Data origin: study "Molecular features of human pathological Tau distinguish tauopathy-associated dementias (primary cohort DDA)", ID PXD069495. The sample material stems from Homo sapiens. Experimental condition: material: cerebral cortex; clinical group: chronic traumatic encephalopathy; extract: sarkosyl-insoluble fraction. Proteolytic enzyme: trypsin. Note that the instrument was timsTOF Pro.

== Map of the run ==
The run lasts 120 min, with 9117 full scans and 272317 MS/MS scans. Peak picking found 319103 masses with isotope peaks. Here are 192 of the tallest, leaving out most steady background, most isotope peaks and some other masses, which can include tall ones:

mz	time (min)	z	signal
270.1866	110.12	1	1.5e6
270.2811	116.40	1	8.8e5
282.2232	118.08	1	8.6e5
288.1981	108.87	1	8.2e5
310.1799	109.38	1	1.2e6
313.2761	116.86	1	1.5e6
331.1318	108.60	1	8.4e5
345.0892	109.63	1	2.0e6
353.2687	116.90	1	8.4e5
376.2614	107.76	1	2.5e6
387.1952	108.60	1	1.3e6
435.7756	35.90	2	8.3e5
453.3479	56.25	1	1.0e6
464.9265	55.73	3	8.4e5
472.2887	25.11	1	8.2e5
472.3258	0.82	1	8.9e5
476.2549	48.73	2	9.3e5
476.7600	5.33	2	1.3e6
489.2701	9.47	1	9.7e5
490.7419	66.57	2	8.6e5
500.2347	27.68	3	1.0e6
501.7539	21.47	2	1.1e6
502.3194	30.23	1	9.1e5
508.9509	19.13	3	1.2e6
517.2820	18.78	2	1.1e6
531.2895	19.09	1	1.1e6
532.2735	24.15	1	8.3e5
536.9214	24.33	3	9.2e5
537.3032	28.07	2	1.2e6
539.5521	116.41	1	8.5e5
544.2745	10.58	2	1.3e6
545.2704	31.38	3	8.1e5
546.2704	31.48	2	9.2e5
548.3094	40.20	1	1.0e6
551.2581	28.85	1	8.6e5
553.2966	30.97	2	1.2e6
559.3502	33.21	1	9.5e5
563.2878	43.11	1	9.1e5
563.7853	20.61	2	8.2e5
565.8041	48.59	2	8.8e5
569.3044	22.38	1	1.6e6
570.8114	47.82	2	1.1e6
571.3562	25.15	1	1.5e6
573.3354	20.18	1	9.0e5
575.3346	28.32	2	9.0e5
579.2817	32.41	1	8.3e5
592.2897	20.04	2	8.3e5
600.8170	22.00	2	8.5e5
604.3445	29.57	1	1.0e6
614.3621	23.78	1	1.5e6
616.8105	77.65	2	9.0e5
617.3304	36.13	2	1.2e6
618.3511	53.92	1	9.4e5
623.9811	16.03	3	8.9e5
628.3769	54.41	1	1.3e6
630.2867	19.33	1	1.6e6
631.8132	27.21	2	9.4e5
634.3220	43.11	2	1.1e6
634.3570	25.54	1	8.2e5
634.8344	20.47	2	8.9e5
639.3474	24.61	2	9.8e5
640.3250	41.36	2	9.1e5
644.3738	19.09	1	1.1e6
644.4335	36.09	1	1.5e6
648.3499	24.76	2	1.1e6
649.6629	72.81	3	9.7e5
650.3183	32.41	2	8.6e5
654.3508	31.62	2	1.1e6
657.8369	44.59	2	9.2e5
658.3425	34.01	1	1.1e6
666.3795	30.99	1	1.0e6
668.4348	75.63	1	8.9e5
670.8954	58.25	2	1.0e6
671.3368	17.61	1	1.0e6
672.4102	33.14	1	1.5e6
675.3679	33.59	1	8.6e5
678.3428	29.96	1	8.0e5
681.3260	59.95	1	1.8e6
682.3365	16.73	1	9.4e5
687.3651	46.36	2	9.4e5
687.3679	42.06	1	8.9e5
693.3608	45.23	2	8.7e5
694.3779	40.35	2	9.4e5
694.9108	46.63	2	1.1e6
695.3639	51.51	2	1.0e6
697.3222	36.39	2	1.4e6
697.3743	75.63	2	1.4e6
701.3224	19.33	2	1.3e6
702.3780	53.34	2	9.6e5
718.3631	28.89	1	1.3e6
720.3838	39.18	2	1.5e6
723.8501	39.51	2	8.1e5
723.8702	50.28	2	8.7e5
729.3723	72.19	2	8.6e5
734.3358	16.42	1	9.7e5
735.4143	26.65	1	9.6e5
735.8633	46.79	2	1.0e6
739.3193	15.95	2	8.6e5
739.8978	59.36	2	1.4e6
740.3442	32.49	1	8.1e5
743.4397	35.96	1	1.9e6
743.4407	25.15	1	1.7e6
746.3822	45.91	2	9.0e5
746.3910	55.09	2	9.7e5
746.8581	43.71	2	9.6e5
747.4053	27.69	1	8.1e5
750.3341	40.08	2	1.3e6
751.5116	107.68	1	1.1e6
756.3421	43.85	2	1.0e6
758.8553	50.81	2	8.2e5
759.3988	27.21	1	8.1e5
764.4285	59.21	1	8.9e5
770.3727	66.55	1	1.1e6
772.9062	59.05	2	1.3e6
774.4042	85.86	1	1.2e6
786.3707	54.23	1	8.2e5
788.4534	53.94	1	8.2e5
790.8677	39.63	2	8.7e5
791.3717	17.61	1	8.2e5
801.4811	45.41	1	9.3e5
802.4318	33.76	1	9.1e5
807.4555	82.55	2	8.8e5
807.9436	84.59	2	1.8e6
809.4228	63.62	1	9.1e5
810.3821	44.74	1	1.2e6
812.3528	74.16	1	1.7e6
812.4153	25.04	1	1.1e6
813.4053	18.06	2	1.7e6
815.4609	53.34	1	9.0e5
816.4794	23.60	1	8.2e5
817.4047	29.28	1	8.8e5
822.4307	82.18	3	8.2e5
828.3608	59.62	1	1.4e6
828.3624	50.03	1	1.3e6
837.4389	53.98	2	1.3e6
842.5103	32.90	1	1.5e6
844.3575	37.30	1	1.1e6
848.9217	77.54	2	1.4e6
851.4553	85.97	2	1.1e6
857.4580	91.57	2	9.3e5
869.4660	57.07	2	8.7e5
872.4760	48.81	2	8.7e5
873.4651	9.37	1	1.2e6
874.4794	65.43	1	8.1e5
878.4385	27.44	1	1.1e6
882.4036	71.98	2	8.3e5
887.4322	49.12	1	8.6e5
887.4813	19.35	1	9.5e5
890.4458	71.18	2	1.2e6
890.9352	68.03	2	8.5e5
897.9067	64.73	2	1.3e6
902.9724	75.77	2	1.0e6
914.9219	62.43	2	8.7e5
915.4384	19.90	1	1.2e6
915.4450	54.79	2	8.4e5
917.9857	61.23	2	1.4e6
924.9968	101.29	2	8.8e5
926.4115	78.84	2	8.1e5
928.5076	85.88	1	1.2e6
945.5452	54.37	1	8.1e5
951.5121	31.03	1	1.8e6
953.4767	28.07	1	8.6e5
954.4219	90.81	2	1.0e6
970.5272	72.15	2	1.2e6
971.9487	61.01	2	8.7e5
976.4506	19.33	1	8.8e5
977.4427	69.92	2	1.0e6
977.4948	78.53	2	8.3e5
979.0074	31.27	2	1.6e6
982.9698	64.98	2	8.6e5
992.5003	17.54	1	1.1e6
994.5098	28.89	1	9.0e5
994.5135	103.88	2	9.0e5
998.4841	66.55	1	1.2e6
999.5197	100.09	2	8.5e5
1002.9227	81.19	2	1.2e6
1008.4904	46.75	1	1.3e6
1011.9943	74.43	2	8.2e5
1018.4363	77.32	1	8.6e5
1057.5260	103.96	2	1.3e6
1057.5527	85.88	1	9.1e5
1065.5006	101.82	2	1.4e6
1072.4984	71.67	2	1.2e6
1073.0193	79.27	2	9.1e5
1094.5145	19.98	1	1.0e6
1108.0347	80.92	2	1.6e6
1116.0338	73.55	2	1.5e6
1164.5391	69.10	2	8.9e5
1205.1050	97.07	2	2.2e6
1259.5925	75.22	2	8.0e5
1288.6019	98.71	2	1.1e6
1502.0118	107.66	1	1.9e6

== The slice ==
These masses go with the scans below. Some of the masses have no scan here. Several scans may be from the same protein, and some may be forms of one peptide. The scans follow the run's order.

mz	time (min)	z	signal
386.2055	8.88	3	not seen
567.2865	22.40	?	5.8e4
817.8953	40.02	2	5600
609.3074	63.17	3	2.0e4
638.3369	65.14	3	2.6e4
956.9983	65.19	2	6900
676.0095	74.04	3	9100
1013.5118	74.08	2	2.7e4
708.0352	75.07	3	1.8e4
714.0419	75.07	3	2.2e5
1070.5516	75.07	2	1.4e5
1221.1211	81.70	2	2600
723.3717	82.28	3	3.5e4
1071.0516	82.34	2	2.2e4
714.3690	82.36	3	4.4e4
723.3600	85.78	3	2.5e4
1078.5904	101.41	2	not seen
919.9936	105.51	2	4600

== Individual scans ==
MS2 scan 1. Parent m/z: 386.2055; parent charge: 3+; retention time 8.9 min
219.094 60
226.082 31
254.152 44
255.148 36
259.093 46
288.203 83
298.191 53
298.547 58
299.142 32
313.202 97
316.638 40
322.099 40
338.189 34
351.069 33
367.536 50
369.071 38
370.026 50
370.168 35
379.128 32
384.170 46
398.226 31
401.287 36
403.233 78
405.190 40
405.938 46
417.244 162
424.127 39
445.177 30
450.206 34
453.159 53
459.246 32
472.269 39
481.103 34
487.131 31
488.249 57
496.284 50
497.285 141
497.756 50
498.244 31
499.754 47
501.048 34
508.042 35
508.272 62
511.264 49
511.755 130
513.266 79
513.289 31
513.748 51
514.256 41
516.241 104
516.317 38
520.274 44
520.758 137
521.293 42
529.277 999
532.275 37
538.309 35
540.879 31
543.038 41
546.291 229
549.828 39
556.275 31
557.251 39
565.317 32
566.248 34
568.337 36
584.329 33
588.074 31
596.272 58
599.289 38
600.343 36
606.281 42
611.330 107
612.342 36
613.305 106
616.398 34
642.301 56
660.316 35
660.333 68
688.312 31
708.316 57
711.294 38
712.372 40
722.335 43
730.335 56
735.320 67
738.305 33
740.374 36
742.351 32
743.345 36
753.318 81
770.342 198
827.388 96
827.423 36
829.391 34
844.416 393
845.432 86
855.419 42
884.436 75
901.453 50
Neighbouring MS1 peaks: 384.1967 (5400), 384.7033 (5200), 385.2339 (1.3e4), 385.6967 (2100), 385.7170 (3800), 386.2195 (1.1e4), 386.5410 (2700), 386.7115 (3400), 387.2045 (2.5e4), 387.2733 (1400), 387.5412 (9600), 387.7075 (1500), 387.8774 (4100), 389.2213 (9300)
Likeliest peptide: VGRPSNEELR
Estimated probability: 98%
Peak annotations: 529.277 = y9^2 | 844.416 = y7 | 546.291 = y4 | 417.244 = y3 | 497.285 = b5 | 520.758 = y9-17^2 | 611.330 = b6 | 313.202 = b3 | 827.388 = y7-17 | 288.203 = y2 | 660.333 = y5 | 730.335 = y6-17 | 520.274 = y9-18^2 | 712.372 = a7 | 740.374 = b7

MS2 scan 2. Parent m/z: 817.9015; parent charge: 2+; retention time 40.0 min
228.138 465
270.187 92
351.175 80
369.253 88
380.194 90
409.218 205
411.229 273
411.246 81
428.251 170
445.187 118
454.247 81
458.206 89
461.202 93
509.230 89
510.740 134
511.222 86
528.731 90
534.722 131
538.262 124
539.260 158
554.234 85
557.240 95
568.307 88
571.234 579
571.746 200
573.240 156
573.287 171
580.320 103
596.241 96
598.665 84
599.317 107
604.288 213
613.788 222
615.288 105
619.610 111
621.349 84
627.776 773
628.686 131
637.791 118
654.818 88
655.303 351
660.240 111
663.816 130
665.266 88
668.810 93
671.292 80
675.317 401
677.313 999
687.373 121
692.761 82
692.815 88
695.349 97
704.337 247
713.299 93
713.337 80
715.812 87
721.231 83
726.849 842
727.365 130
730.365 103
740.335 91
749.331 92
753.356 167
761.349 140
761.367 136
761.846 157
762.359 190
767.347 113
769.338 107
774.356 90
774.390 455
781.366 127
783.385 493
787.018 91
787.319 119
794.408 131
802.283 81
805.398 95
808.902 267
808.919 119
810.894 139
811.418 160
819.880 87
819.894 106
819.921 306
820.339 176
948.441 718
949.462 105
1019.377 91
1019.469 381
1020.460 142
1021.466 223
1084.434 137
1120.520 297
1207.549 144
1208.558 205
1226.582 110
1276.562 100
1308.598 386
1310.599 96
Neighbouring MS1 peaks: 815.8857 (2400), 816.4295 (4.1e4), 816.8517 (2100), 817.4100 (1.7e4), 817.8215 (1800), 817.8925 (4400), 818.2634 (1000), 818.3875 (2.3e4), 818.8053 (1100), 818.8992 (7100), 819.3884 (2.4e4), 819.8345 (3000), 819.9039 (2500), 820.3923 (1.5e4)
Likeliest peptide: INVTSTAC[+71.0371]VHEFSR
Estimated probability: 99%
Peak annotations: 948.441 = y7 | 228.138 = b2 | 774.390 = y6 | 675.317 = y5 | 1308.598 = y11 | 1019.469 = y8 | 1120.520 = y9 | 411.229 = b4-17 | 808.902 = precursor-18^2 | 704.337 = y12^2 | 613.788 = b11^2 | 604.288 = y10^2 | 409.218 = y3 | 1208.558 = b11-18 | 428.251 = b4 | 1207.549 = y10 | 761.367 = y13^2 | 538.262 = y4 | 687.373 = b7 | 1226.582 = b11

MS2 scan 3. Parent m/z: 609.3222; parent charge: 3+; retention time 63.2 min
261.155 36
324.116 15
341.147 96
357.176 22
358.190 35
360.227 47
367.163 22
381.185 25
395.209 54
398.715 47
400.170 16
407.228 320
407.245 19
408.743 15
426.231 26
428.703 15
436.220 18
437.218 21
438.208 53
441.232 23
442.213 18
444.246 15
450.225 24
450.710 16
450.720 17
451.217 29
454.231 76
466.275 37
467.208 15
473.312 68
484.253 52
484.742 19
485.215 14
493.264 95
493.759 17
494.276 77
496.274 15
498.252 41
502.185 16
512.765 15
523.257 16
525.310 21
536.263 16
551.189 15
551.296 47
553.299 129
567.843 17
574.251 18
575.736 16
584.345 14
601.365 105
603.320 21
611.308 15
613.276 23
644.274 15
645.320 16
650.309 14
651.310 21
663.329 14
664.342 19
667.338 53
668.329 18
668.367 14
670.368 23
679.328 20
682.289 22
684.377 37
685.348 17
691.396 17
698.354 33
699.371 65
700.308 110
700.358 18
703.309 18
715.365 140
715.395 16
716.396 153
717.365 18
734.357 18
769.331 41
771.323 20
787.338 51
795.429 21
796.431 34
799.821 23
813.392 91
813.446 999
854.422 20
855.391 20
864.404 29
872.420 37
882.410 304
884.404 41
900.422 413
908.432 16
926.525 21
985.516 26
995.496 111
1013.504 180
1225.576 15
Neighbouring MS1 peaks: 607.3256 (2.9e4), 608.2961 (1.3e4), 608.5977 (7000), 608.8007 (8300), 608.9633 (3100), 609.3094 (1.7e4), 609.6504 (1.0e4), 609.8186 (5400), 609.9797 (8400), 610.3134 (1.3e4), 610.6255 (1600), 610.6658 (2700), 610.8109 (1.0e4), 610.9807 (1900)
Likeliest peptide: LSGHVGFDSLPDQLVNK
Estimated probability: 99%
Peak annotations: 813.446 = y7 | 900.422 = b9 | 407.228 = y7^2 | 882.410 = b9-18 | 1013.504 = b10 | 716.396 = y6 | 553.299 = int. PDQLV | 995.496 = b10-18 | 601.365 = y5 | 341.147 = int. PDQ | 813.392 = b8 | 494.276 = b5 | 454.231 = int. LPDQ | 473.312 = y4 | 699.371 = y6-17 | 395.209 = b4 | 667.338 = int. PDQLVN | 551.296 = b6 | 360.227 = y3 | 398.715 = y7-17^2 | 498.252 = b10-18^2 | 466.275 = a5 | 261.155 = y2 | 796.431 = y7-17 | 698.354 = b7 | 985.516 = a10 | 381.185 = int. SGHV | 670.368 = a7 | 357.176 = int. DQL | 926.525 = y8 | 603.320 = precursor-18^3 | 795.429 = y7-18 | 668.329 = b13-18^2 | 450.710 = b9^2 | 1225.576 = b12 | 584.345 = y5-17

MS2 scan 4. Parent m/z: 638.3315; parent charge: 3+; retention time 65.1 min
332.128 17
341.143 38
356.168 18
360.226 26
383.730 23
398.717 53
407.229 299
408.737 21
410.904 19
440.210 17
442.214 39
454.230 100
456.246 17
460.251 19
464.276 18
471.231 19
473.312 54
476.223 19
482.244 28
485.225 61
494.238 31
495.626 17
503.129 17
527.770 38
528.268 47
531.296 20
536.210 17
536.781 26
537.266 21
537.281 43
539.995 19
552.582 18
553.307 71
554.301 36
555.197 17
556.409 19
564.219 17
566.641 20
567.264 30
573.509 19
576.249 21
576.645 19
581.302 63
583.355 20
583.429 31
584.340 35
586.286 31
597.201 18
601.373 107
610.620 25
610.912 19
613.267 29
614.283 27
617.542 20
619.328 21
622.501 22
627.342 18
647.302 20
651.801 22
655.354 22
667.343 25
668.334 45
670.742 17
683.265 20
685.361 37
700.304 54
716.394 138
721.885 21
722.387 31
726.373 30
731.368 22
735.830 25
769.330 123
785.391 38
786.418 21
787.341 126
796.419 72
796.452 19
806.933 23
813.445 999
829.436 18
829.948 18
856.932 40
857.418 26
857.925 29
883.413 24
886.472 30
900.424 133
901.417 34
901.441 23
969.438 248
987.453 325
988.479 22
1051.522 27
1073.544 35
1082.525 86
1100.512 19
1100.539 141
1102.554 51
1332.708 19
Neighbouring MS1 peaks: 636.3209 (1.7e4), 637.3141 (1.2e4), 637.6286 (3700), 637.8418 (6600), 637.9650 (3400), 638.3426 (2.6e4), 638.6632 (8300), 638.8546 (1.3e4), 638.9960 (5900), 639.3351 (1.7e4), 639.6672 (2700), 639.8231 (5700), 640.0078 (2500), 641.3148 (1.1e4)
Compared with scan 3, the neutral mass is about 87.03 Da heavier. Recurring here: that scan's y3, y4, y5, y6, y7 and y7^2. Shifted by that mass: that scan's b4 to 482.244 (b5 here), b5 to 581.302 (b6 here), b7 to 785.391 (b8 here), b8 to 900.424 (b9 here), b9 to 987.453 (b10 here).
Likeliest peptide: SLSGHVGFDSLPDQLVNK
Estimated probability: 99%
Peak annotations: 813.445 = y7 | 987.453 = b10 | 407.229 = y7^2 | 969.438 = b10-18 | 1100.539 = b11 | 716.394 = y6 | 900.424 = b9 | 601.373 = y5 | 454.230 = int. LPDQ | 1082.525 = b11-18 | 796.419 = y7-17 | 553.307 = a6 | 581.302 = b6 | 485.225 = b10-18^2 | 473.312 = y4 | 398.717 = y7-17^2 | 856.932 = y16^2 | 785.391 = b8 | 584.340 = y5-17 | 494.238 = b10^2 | 482.244 = b5 | 360.226 = y3 | 667.343 = int. PDQLVN | 456.246 = int. DQLV

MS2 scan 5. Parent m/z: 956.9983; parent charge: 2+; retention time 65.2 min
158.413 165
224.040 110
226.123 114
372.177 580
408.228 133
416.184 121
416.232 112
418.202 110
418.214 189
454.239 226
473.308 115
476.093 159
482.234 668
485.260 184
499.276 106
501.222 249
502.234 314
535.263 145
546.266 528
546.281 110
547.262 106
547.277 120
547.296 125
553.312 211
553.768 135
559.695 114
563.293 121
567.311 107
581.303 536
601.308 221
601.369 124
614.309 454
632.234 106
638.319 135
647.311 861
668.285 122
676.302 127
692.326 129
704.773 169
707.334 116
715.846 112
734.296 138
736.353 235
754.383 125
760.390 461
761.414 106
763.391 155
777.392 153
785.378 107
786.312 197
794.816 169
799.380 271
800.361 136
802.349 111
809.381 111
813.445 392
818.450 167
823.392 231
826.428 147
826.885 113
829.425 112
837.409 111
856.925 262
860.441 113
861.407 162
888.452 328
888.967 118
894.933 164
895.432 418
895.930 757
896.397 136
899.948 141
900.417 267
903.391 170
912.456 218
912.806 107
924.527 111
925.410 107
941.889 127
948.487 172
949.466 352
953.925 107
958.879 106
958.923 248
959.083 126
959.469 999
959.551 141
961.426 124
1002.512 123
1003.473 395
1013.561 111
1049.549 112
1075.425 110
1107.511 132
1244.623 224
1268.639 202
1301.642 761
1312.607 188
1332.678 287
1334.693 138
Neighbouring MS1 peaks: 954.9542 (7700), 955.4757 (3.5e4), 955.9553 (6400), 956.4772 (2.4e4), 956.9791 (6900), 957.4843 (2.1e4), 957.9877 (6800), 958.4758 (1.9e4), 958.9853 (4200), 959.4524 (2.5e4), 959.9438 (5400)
Same neutral mass as scan 4, in a different charge state and at about the same time. Recurring here: that scan's b5, b6, b9, y4, y5, y7 and y16^2.
Likeliest peptide: SLSGHVGFDSLPDQLVNK
Estimated probability: 99%
Peak annotations: 482.234 = b5 | 581.303 = b6 | 813.445 = y7 | 1332.678 = y12 | 900.417 = b9 | 856.925 = y16^2 | 454.239 = a5 | 553.312 = a6 | 1312.607 = b13 | 948.487 = precursor-17^2 | 777.392 = b15^2 | 638.319 = b7 | 601.369 = y5 | 563.293 = b6-18 | 473.308 = y4 | 1013.561 = y9

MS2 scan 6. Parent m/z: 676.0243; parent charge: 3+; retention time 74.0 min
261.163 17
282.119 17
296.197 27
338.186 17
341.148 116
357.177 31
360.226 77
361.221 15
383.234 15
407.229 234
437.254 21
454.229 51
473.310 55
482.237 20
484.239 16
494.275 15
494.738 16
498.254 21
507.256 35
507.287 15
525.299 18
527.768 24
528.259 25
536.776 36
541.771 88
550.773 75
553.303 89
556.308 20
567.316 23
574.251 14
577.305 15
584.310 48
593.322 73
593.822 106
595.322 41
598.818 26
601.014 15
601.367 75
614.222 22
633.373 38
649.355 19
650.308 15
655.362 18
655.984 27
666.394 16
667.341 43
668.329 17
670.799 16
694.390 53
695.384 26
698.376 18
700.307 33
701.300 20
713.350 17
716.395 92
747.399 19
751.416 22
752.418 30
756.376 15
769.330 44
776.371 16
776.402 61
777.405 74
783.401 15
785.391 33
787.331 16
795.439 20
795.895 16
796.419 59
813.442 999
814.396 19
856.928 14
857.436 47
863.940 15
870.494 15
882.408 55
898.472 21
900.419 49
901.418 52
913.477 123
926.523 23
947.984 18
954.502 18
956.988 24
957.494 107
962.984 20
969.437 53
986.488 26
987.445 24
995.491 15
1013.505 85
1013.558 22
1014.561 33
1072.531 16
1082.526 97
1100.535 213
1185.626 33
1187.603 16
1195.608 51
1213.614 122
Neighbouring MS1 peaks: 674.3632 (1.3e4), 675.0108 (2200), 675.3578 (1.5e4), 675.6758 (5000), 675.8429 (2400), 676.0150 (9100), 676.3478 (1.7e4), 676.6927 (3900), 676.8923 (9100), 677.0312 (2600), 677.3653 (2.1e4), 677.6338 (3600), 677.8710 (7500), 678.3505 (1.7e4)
Compared with scan 5, this peptide measures about 113.07 Da heavier. Recurring here: that scan's y4, y5, y7, y9 and y16^2. Moved by the same mass: that scan's b9 to 1013.505 (b10 here).
Likeliest peptide: LSLSGHVGFDSLPDQLVNK
Estimated probability: 99%
Peak annotations: 813.442 = y7 | 407.229 = y7^2 | 1100.535 = b11 | 913.477 = y17^2 | 1213.614 = b12 | 341.148 = int. PDQ | 1082.526 = b11-18 | 716.395 = y6 | 541.771 = b11-18^2 | 1013.505 = b10 | 360.226 = y3 | 550.773 = b11^2 | 601.367 = y5 | 776.402 = y14-17^2 | 796.419 = y7-17 | 473.310 = y4 | 694.390 = b7 | 1195.608 = b12-18 | 454.229 = int. LPDQ | 667.341 = int. PDQLVN | 595.322 = b6 | 507.256 = b10^2 | 1185.626 = a12 | 357.177 = int. DQL | 296.197 = b3-18 | 956.988 = y18^2 | 926.523 = y8 | 751.416 = b8 | 1013.558 = y9 | 898.472 = b9 | 498.254 = b10-18^2 | 795.439 = y7-18 | 698.376 = y6-18 | 947.984 = y18-18^2 | 713.350 = b14^2 | 282.119 = int. SGH | 666.394 = a7 | 507.287 = y9^2 | 995.491 = b10-18 | 383.234 = b4-18 | 577.305 = b6-18 | 856.928 = y16^2

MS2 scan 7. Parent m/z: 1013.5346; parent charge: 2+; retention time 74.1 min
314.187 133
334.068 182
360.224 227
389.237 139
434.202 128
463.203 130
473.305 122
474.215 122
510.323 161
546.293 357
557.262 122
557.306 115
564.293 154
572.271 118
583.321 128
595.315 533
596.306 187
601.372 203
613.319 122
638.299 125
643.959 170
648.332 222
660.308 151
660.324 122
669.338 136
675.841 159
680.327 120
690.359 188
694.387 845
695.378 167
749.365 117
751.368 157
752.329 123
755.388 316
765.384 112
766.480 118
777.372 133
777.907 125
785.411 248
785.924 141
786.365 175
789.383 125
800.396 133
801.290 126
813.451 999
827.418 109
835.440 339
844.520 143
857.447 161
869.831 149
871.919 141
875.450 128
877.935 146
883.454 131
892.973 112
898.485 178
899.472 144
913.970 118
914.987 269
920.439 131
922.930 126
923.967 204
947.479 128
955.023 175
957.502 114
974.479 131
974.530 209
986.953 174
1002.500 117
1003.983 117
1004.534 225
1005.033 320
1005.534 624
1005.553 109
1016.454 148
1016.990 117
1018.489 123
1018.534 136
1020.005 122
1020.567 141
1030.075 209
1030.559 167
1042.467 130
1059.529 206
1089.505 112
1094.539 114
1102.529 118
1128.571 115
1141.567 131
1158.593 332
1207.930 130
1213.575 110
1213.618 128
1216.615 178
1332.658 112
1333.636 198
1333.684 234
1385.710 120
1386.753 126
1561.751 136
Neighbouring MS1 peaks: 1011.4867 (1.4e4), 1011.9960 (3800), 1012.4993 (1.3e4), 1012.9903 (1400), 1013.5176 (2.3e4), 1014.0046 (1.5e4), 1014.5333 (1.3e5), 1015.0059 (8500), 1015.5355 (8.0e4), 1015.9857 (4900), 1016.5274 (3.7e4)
Same neutral mass as scan 6, at another charge and at about the same time. Shared peaks include scan 6's b6, b7, b9, b12, y3, y4, y5 and y7.
Likeliest peptide: LSLSGHVGFDSLPDQLVNK
Estimated probability: 70%
Peak annotations: 813.451 = y7 | 694.387 = b7 | 1005.534 = precursor-17^2 iso1 | 595.315 = b6 | 1005.033 = precursor-17^2 | 360.224 = y3 | 1004.534 = precursor-18^2 | 601.372 = y5 | 898.485 = b9 | 777.372 = b15^2 | 883.454 = b17^2 | 1213.618 = b12 | 473.305 = y4 | 1128.571 = y10 | 1332.658 = y12

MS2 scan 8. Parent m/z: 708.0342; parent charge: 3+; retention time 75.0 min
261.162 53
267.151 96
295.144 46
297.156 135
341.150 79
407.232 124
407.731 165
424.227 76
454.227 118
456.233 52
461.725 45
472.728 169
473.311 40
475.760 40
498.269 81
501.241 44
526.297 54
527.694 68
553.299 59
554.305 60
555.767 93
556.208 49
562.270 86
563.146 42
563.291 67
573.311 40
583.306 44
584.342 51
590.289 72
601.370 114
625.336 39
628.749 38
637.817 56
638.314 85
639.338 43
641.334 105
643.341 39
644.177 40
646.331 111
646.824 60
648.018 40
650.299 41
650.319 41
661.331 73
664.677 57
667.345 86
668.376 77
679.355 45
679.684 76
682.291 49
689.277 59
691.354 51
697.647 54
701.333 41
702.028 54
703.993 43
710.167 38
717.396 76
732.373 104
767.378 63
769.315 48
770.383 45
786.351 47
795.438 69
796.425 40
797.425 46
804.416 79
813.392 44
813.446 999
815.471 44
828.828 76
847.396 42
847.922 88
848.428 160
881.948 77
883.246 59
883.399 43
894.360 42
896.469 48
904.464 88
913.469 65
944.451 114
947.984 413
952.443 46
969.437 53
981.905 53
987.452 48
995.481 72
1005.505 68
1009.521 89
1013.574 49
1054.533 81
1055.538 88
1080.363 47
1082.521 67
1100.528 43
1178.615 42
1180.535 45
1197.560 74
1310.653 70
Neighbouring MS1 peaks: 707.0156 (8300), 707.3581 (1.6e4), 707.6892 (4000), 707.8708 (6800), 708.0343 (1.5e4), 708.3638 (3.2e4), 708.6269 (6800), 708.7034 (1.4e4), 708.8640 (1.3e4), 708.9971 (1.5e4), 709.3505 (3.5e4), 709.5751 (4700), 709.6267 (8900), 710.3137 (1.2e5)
Likeliest peptide: NLSLSGHVGFD[-18.0106]SLPDQLVNK
Estimated probability: 25%
Peak annotations: 813.446 = y7 | 947.984 = y18^2 | 848.428 = b9-17 | 297.156 = b3-18 | 407.232 = y7^2 | 601.370 = y5 | 646.331 = b13-18^2 | 904.464 = y17^2 | 847.922 = y16^2 | 667.345 = int. PDQLVN | 804.416 = y15^2 | 341.150 = int. PDQ | 881.948 = b17^2 | 424.227 = b9-18^2 | 995.481 = b10-17 | 795.438 = y7-18 | 767.378 = y14-17^2 | 646.824 = b13-17^2 | 553.299 = int. PDQLV | 702.028 = precursor-18^3 | 584.342 = y5-17 | 691.354 = b7-18 | 1013.574 = y9 | 473.311 = y4 | 796.425 = y7-17

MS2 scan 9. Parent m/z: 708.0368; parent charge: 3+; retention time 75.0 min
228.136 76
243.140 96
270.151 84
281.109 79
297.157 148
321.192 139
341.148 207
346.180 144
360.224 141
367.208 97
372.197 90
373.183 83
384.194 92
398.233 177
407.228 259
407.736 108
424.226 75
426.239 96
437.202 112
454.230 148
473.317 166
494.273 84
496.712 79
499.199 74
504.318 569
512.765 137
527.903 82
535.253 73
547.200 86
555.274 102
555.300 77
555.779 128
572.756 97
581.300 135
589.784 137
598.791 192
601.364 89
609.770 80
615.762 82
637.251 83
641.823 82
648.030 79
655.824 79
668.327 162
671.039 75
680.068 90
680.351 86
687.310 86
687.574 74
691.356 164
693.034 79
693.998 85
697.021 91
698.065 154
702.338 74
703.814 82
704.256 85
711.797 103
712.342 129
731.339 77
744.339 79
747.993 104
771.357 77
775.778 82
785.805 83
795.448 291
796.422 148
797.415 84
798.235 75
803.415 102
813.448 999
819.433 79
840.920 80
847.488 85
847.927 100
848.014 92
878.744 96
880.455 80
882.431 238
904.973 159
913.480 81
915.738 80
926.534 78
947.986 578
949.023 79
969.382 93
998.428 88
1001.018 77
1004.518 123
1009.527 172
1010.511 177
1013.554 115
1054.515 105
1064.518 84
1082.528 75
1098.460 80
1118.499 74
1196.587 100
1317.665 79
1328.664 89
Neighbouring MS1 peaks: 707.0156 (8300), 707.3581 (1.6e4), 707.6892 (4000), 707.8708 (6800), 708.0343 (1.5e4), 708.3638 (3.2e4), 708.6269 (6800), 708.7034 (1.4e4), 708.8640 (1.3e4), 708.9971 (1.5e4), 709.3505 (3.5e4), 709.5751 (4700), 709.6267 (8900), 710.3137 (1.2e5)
Likeliest peptide: NLSLS[-18.0106]GHVGFDSLPDQLVNK
Estimated probability: 45%
Not ruled out: NLS[-18.0106]LSGHVGFDSLPDQLVNK (confidence 40%)
Peak annotations (top candidate): 813.448 = y7 | 947.986 = y18^2 | 795.448 = y7-18 | 407.228 = y7^2 | 341.148 = int. PDQ | 598.791 = b12^2 | 473.317 = y4 | 691.356 = b7 | 454.230 = int. LPDQ | 796.422 = y7-17 | 297.157 = b3-18 | 346.180 = b7^2 | 360.224 = y3 | 589.784 = b12-18^2 | 555.779 = b11^2 iso1 | 1004.518 = y19^2 | 1013.554 = y9 | 555.274 = b11^2 | 847.927 = y16^2 | 1196.587 = b12 | 601.364 = y5 | 926.534 = y8 | 228.136 = b2 | 424.226 = b9^2

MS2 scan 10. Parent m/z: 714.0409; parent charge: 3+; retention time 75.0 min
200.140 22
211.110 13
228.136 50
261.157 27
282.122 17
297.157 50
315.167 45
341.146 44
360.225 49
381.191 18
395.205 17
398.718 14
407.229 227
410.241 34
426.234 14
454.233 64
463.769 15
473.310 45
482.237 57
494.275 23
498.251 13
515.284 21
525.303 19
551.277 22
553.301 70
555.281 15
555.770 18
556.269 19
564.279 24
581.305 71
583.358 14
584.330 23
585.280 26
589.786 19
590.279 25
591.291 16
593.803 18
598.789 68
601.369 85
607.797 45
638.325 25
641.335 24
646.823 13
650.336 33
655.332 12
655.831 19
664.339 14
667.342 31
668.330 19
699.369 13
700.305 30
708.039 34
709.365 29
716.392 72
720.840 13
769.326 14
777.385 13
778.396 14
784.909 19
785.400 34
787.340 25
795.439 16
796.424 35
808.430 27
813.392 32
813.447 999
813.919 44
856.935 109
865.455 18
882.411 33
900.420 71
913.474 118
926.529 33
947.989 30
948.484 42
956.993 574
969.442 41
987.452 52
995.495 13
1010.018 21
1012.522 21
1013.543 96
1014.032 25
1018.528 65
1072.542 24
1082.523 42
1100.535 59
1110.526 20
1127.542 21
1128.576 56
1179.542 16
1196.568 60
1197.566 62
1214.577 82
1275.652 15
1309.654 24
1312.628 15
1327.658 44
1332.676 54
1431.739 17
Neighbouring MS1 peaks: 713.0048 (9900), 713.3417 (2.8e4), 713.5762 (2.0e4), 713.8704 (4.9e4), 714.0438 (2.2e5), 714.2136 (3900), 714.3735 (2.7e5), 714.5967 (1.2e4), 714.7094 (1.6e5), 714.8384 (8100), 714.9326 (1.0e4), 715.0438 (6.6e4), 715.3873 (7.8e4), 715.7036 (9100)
Compared with scan 6, this peptide measures about 114.05 Da heavier. The peaks in common include that scan's y6, y7, y7^2, y8, y9, y16^2, y17^2 and y18^2. Shifted by that mass: that scan's b6 to 709.365 (b7 here), b7 to 808.430 (b8 here), b8 to 865.455 (b9 here), b9 to 1012.522 (b10 here), b10 to 1127.542 (b11 here).
Likeliest peptide: NLSLSGHVGFDSLPDQLVNK
Estimated probability: 99%
Peak annotations: 813.447 = y7 | 956.993 = y18^2 | 407.229 = y7^2 | 913.474 = y17^2 | 856.935 = y16^2 | 1013.543 = y9 | 601.369 = y5 | 1214.577 = b12 | 716.392 = y6 | 553.301 = int. PDQLV | 598.789 = b12-18^2 | 454.233 = int. LPDQ | 1197.566 = b12-17 | 1196.568 = b12-18 | 1128.576 = y10 | 1332.676 = y12 | 228.136 = b2 | 297.157 = b3-18 | 360.225 = y3 | 473.310 = y4 | 315.167 = b3 | 607.797 = b12^2 | 1327.658 = b13 | 341.146 = int. PDQ | 948.484 = y18-17^2 | 796.424 = y7-17 | 410.241 = b4-18 | 708.039 = precursor-18^3 | 926.529 = y8 | 667.342 = int. PDQLVN | 947.989 = y18-18^2 | 709.365 = b7 | 261.157 = y2 | 808.430 = b8 | 638.325 = y11^2 | 1309.654 = b13-18 | 564.279 = b11^2 | 584.330 = y5-17 | 200.140 = a2 | 1127.542 = b11 | 1012.522 = b10 | 515.284 = b5 | 1110.526 = b11-17 | 784.909 = y14^2 | 556.269 = b11-17^2 iso1 | 655.831 = b13-17^2 | 865.455 = b9 | 555.770 = b11-17^2 | 381.191 = int. SGHV | 282.122 = int. SGH | 1431.739 = y13 | 395.205 = int. LSGH | 795.439 = y7-18 | 555.281 = b6-17 | 1275.652 = y11 | 463.769 = y8^2 | 664.339 = b13^2 | 398.718 = y7-17^2 | 211.110 = b2-17 | 699.369 = y6-17 | 498.251 = b5-17 | 995.495 = b10-17 | 655.332 = b13-18^2

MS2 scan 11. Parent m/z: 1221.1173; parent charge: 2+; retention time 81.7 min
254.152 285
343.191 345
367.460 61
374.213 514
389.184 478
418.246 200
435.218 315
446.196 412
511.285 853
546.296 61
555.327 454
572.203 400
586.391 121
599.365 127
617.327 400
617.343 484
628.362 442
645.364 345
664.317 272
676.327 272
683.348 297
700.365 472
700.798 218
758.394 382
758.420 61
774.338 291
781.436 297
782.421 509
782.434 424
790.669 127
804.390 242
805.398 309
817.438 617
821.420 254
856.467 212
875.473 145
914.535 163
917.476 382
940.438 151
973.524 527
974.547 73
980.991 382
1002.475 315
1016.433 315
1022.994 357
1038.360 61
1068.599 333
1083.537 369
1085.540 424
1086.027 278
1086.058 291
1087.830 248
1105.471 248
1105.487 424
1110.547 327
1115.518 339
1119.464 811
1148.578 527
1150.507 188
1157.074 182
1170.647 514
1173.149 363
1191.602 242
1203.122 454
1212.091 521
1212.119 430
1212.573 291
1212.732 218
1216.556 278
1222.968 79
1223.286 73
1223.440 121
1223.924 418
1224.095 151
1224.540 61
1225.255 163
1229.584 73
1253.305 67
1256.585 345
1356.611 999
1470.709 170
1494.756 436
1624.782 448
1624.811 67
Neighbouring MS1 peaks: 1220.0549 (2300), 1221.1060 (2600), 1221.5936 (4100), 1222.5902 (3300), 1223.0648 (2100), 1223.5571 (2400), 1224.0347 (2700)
Likeliest peptide: ATVPIYATGVLTC[+71.0371]YIQEEDRK
Estimated probability: 90%
Peak annotations: 817.438 = b8 | 973.524 = b10 | 1212.119 = precursor-18^2 | 1085.540 = y18^2 | 917.476 = y7 | 645.364 = b6 | 1068.599 = b11-18 | 254.152 = b3-18 | 676.327 = y5 | 804.390 = y6 | 856.467 = b9-18 | 418.246 = y3 | 1624.811 = y13

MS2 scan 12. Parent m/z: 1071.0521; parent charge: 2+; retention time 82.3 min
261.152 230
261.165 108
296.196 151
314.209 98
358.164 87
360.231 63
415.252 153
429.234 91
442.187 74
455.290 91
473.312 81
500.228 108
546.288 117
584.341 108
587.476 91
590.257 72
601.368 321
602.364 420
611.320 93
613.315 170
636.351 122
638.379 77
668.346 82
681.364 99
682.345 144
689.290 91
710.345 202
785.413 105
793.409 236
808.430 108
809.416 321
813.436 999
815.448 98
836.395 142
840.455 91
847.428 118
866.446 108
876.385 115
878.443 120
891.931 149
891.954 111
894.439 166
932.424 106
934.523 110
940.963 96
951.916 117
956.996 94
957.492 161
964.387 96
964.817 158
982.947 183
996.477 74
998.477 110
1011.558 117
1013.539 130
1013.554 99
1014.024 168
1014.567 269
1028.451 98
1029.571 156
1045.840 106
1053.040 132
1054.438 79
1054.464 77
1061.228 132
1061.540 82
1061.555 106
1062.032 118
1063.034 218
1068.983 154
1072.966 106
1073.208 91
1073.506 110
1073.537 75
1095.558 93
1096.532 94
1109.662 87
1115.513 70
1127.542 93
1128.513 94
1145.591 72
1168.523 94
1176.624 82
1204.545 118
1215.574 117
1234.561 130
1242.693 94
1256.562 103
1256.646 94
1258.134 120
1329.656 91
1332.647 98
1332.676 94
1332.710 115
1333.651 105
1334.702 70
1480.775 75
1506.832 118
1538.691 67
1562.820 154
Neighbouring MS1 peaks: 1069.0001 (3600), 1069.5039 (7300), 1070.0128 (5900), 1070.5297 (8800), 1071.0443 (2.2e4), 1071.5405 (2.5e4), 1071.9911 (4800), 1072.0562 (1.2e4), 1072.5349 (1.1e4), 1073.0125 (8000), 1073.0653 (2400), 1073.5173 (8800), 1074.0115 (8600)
Against scan 10, the neutral mass is about 0.99 Da heavier. The peaks in common include scan 10's y2, y4, y5, y7, y9, y12 and y18^2. Moved by the same mass: scan 10's b7 to 710.345, b8 to 809.416, b9 to 866.446, b11 to 1128.513, b12 to 1215.574.
Likeliest peptide: N[+0.9840]LSLSGHVGFDSLPDQLVNK
Estimated probability: 95%
Peak annotations: 813.436 = y7 | 601.368 = y5 | 809.416 = b8 | 261.152 = y2 | 710.345 = b7 | 957.492 = y18^2 iso1 | 296.196 = int. LSL-18 | 1013.539 = y19^2 | 1062.032 = precursor-18^2 | 1215.574 = b12 | 584.341 = y5-17 | 866.446 = b9 | 1013.554 = y9 | 314.209 = int. LSL | 940.963 = b18^2 | 956.996 = y18^2 | 1128.513 = b11 | 1332.676 = y12 | 429.234 = b4 | 473.312 = y4 | 996.477 = b10-17

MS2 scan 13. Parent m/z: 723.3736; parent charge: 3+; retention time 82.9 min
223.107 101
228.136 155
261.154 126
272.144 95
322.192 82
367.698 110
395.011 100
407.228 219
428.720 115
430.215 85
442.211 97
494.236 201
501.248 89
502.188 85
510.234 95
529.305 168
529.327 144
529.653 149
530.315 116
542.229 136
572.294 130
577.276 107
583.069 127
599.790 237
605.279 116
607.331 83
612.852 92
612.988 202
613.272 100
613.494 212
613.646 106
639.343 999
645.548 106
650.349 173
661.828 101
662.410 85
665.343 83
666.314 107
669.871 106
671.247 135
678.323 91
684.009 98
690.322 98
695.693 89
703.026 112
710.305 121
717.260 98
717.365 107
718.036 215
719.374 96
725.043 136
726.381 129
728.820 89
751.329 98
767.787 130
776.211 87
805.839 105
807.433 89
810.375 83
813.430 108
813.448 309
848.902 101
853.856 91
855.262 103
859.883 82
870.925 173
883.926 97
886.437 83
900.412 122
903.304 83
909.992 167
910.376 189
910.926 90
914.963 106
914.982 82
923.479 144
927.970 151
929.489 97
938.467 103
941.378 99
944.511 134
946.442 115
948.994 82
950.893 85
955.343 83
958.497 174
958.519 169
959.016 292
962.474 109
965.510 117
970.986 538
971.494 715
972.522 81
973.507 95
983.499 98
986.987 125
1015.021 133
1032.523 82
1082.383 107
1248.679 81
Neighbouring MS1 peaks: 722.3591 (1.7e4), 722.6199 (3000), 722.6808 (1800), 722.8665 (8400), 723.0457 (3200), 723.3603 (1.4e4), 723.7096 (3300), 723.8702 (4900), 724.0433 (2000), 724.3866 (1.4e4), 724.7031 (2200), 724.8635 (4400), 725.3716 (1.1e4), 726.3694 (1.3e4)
Likeliest peptide: not identified

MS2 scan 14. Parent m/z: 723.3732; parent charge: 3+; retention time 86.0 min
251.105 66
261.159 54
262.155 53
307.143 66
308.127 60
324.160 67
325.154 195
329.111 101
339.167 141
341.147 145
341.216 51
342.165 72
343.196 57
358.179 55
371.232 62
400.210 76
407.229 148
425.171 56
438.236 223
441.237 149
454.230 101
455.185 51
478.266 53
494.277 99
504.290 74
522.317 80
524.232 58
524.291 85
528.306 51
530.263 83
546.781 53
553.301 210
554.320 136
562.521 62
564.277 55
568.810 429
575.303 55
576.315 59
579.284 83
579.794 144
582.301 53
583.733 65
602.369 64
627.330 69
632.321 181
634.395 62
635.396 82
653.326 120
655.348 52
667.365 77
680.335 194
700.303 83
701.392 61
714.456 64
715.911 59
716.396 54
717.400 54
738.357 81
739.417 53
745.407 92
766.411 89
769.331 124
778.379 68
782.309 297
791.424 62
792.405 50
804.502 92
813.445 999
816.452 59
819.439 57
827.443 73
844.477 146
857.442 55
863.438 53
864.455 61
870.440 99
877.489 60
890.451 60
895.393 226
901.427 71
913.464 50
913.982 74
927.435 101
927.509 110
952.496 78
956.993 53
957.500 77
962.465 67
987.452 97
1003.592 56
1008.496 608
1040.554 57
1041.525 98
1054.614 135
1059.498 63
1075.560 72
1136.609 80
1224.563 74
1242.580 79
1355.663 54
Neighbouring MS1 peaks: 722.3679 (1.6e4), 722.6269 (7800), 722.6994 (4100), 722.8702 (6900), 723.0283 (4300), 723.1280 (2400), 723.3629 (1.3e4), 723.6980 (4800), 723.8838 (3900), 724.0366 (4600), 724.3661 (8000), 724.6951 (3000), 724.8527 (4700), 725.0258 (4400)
Likeliest peptide: [+27.9949]-NLSLSGHVGFDSLPDQLVNK
Estimated probability: 40%
Peak annotations: 813.445 = y7 | 438.236 = b4-18 | 325.154 = b3-18 | 407.229 = y7^2 | 1242.580 = b12 | 957.500 = y18^2 iso1 | 1224.563 = b12-18 | 343.196 = y3-17 | 261.159 = y2 | 1355.663 = b13 | 716.396 = y6 | 956.993 = y18^2

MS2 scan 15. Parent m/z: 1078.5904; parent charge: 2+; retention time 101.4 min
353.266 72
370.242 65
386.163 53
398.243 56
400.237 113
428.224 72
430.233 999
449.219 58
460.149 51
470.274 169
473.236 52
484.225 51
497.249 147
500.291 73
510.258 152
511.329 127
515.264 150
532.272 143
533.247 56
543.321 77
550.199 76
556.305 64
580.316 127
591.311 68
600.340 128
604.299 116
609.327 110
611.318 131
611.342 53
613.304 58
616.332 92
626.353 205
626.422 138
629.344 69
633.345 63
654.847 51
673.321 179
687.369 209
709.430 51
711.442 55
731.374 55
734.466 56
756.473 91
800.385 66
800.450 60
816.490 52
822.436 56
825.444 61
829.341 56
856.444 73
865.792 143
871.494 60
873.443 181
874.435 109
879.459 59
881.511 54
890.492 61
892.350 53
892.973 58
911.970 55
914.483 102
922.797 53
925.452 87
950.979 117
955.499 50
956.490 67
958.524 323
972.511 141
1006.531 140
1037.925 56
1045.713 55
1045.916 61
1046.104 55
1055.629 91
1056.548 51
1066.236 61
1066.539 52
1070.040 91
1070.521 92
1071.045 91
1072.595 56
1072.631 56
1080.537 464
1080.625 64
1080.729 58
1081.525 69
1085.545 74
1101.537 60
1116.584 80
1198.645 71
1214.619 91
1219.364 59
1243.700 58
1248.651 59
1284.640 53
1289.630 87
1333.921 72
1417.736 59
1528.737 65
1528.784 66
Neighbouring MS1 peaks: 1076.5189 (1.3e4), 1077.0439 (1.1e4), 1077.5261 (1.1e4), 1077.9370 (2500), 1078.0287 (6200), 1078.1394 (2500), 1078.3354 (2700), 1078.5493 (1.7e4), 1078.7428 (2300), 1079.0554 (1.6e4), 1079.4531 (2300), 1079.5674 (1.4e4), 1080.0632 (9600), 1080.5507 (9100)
Likeliest peptide: IGNILDLC[+71.0371]TALSALSGIPADK
Estimated probability: 99%
Peak annotations: 430.233 = y4 | 958.524 = y10 | 687.369 = y7 | 626.353 = b6 | 600.340 = y6 | 511.329 = b5 | 609.327 = b6-17 | 543.321 = y5 | 1198.645 = b11 | 800.450 = y8 | 871.494 = y9 | 1417.736 = y14 | 1243.700 = y13 | 398.243 = b4
Likely also present: WAGLSIGQEIEVSLYTFDK, 2+, precursor 1078.55. Ions: 510.258 = y4 | 515.264 = b5 | 673.321 = y5 | 873.443 = y7 | 972.511 = y8

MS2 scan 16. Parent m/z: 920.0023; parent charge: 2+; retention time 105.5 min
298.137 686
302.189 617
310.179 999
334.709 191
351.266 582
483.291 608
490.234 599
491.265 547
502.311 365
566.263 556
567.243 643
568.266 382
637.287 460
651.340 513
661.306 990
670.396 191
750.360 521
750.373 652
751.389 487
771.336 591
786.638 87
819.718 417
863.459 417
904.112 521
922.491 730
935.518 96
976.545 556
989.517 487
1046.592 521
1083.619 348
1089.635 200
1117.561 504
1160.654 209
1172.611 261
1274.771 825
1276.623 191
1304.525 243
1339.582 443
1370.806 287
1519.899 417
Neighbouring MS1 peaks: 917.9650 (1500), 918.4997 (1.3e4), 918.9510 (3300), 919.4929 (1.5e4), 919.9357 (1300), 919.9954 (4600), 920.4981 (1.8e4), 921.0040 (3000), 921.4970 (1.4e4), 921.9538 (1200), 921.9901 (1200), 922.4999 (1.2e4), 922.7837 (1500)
Likeliest peptide: [-17.0265]-QIEDPLAILILFDEAR
Estimated probability: 99%
Peak annotations: 661.306 = b6-18 | 750.373 = b7 | 490.234 = y4 | 976.545 = b9 | 637.287 = y5 | 863.459 = b8 | 1370.806 = y12 | 1160.654 = y10 | 1089.635 = b10

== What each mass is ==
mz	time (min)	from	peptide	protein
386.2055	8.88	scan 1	VGRPSNEELR	SEPTIN11
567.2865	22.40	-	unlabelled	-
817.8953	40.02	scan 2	INVTSTAC[+71.0371]VHEFSR	RELCH
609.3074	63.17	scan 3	LSGHVGFDSLPDQLVNK	SEPTIN11
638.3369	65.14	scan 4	SLSGHVGFDSLPDQLVNK	SEPTIN11
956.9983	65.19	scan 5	SLSGHVGFDSLPDQLVNK	SEPTIN11
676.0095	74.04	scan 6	LSLSGHVGFDSLPDQLVNK	SEPTIN11
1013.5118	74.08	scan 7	LSLSGHVGFDSLPDQLVNK (uncertain)	SEPTIN11, if the peptide is right
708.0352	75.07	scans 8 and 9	NLSLS[-18.0106]GHVGFDSLPDQLVNK (site uncertain)	SEPTIN11
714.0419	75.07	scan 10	NLSLSGHVGFDSLPDQLVNK	SEPTIN11
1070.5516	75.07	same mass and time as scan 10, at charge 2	NLSLSGHVGFDSLPDQLVNK	SEPTIN11
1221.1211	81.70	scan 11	ATVPIYATGVLTC[+71.0371]YIQEEDRK	RELCH
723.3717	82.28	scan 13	unlabelled	-
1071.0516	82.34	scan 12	N[+0.9840]LSLSGHVGFDSLPDQLVNK	SEPTIN11
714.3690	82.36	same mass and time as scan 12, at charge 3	N[+0.9840]LSLSGHVGFDSLPDQLVNK	SEPTIN11
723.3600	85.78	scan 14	[+27.9949]-NLSLSGHVGFDSLPDQLVNK (only a guess)	SEPTIN11, if the peptide is right
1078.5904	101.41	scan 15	IGNILDLC[+71.0371]TALSALSGIPADK	USP15
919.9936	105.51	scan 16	[-17.0265]-QIEDPLAILILFDEAR	KRIT1

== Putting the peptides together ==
- Scans 1, 3, 4, 5, 6, 9, 10 and 12: 5 peptides of Septin-11 (SEPTIN11, Q9NVA2). These scans cover residues 5-34 of its 429 residues. Scans 7, 8 and 14 may belong here too.
- Scans 2 and 11: 2 peptides of RAB11-binding protein RELCH (RELCH, Q9P260). These scans cover residues 847-860 and 905-925 of its 1216 residues.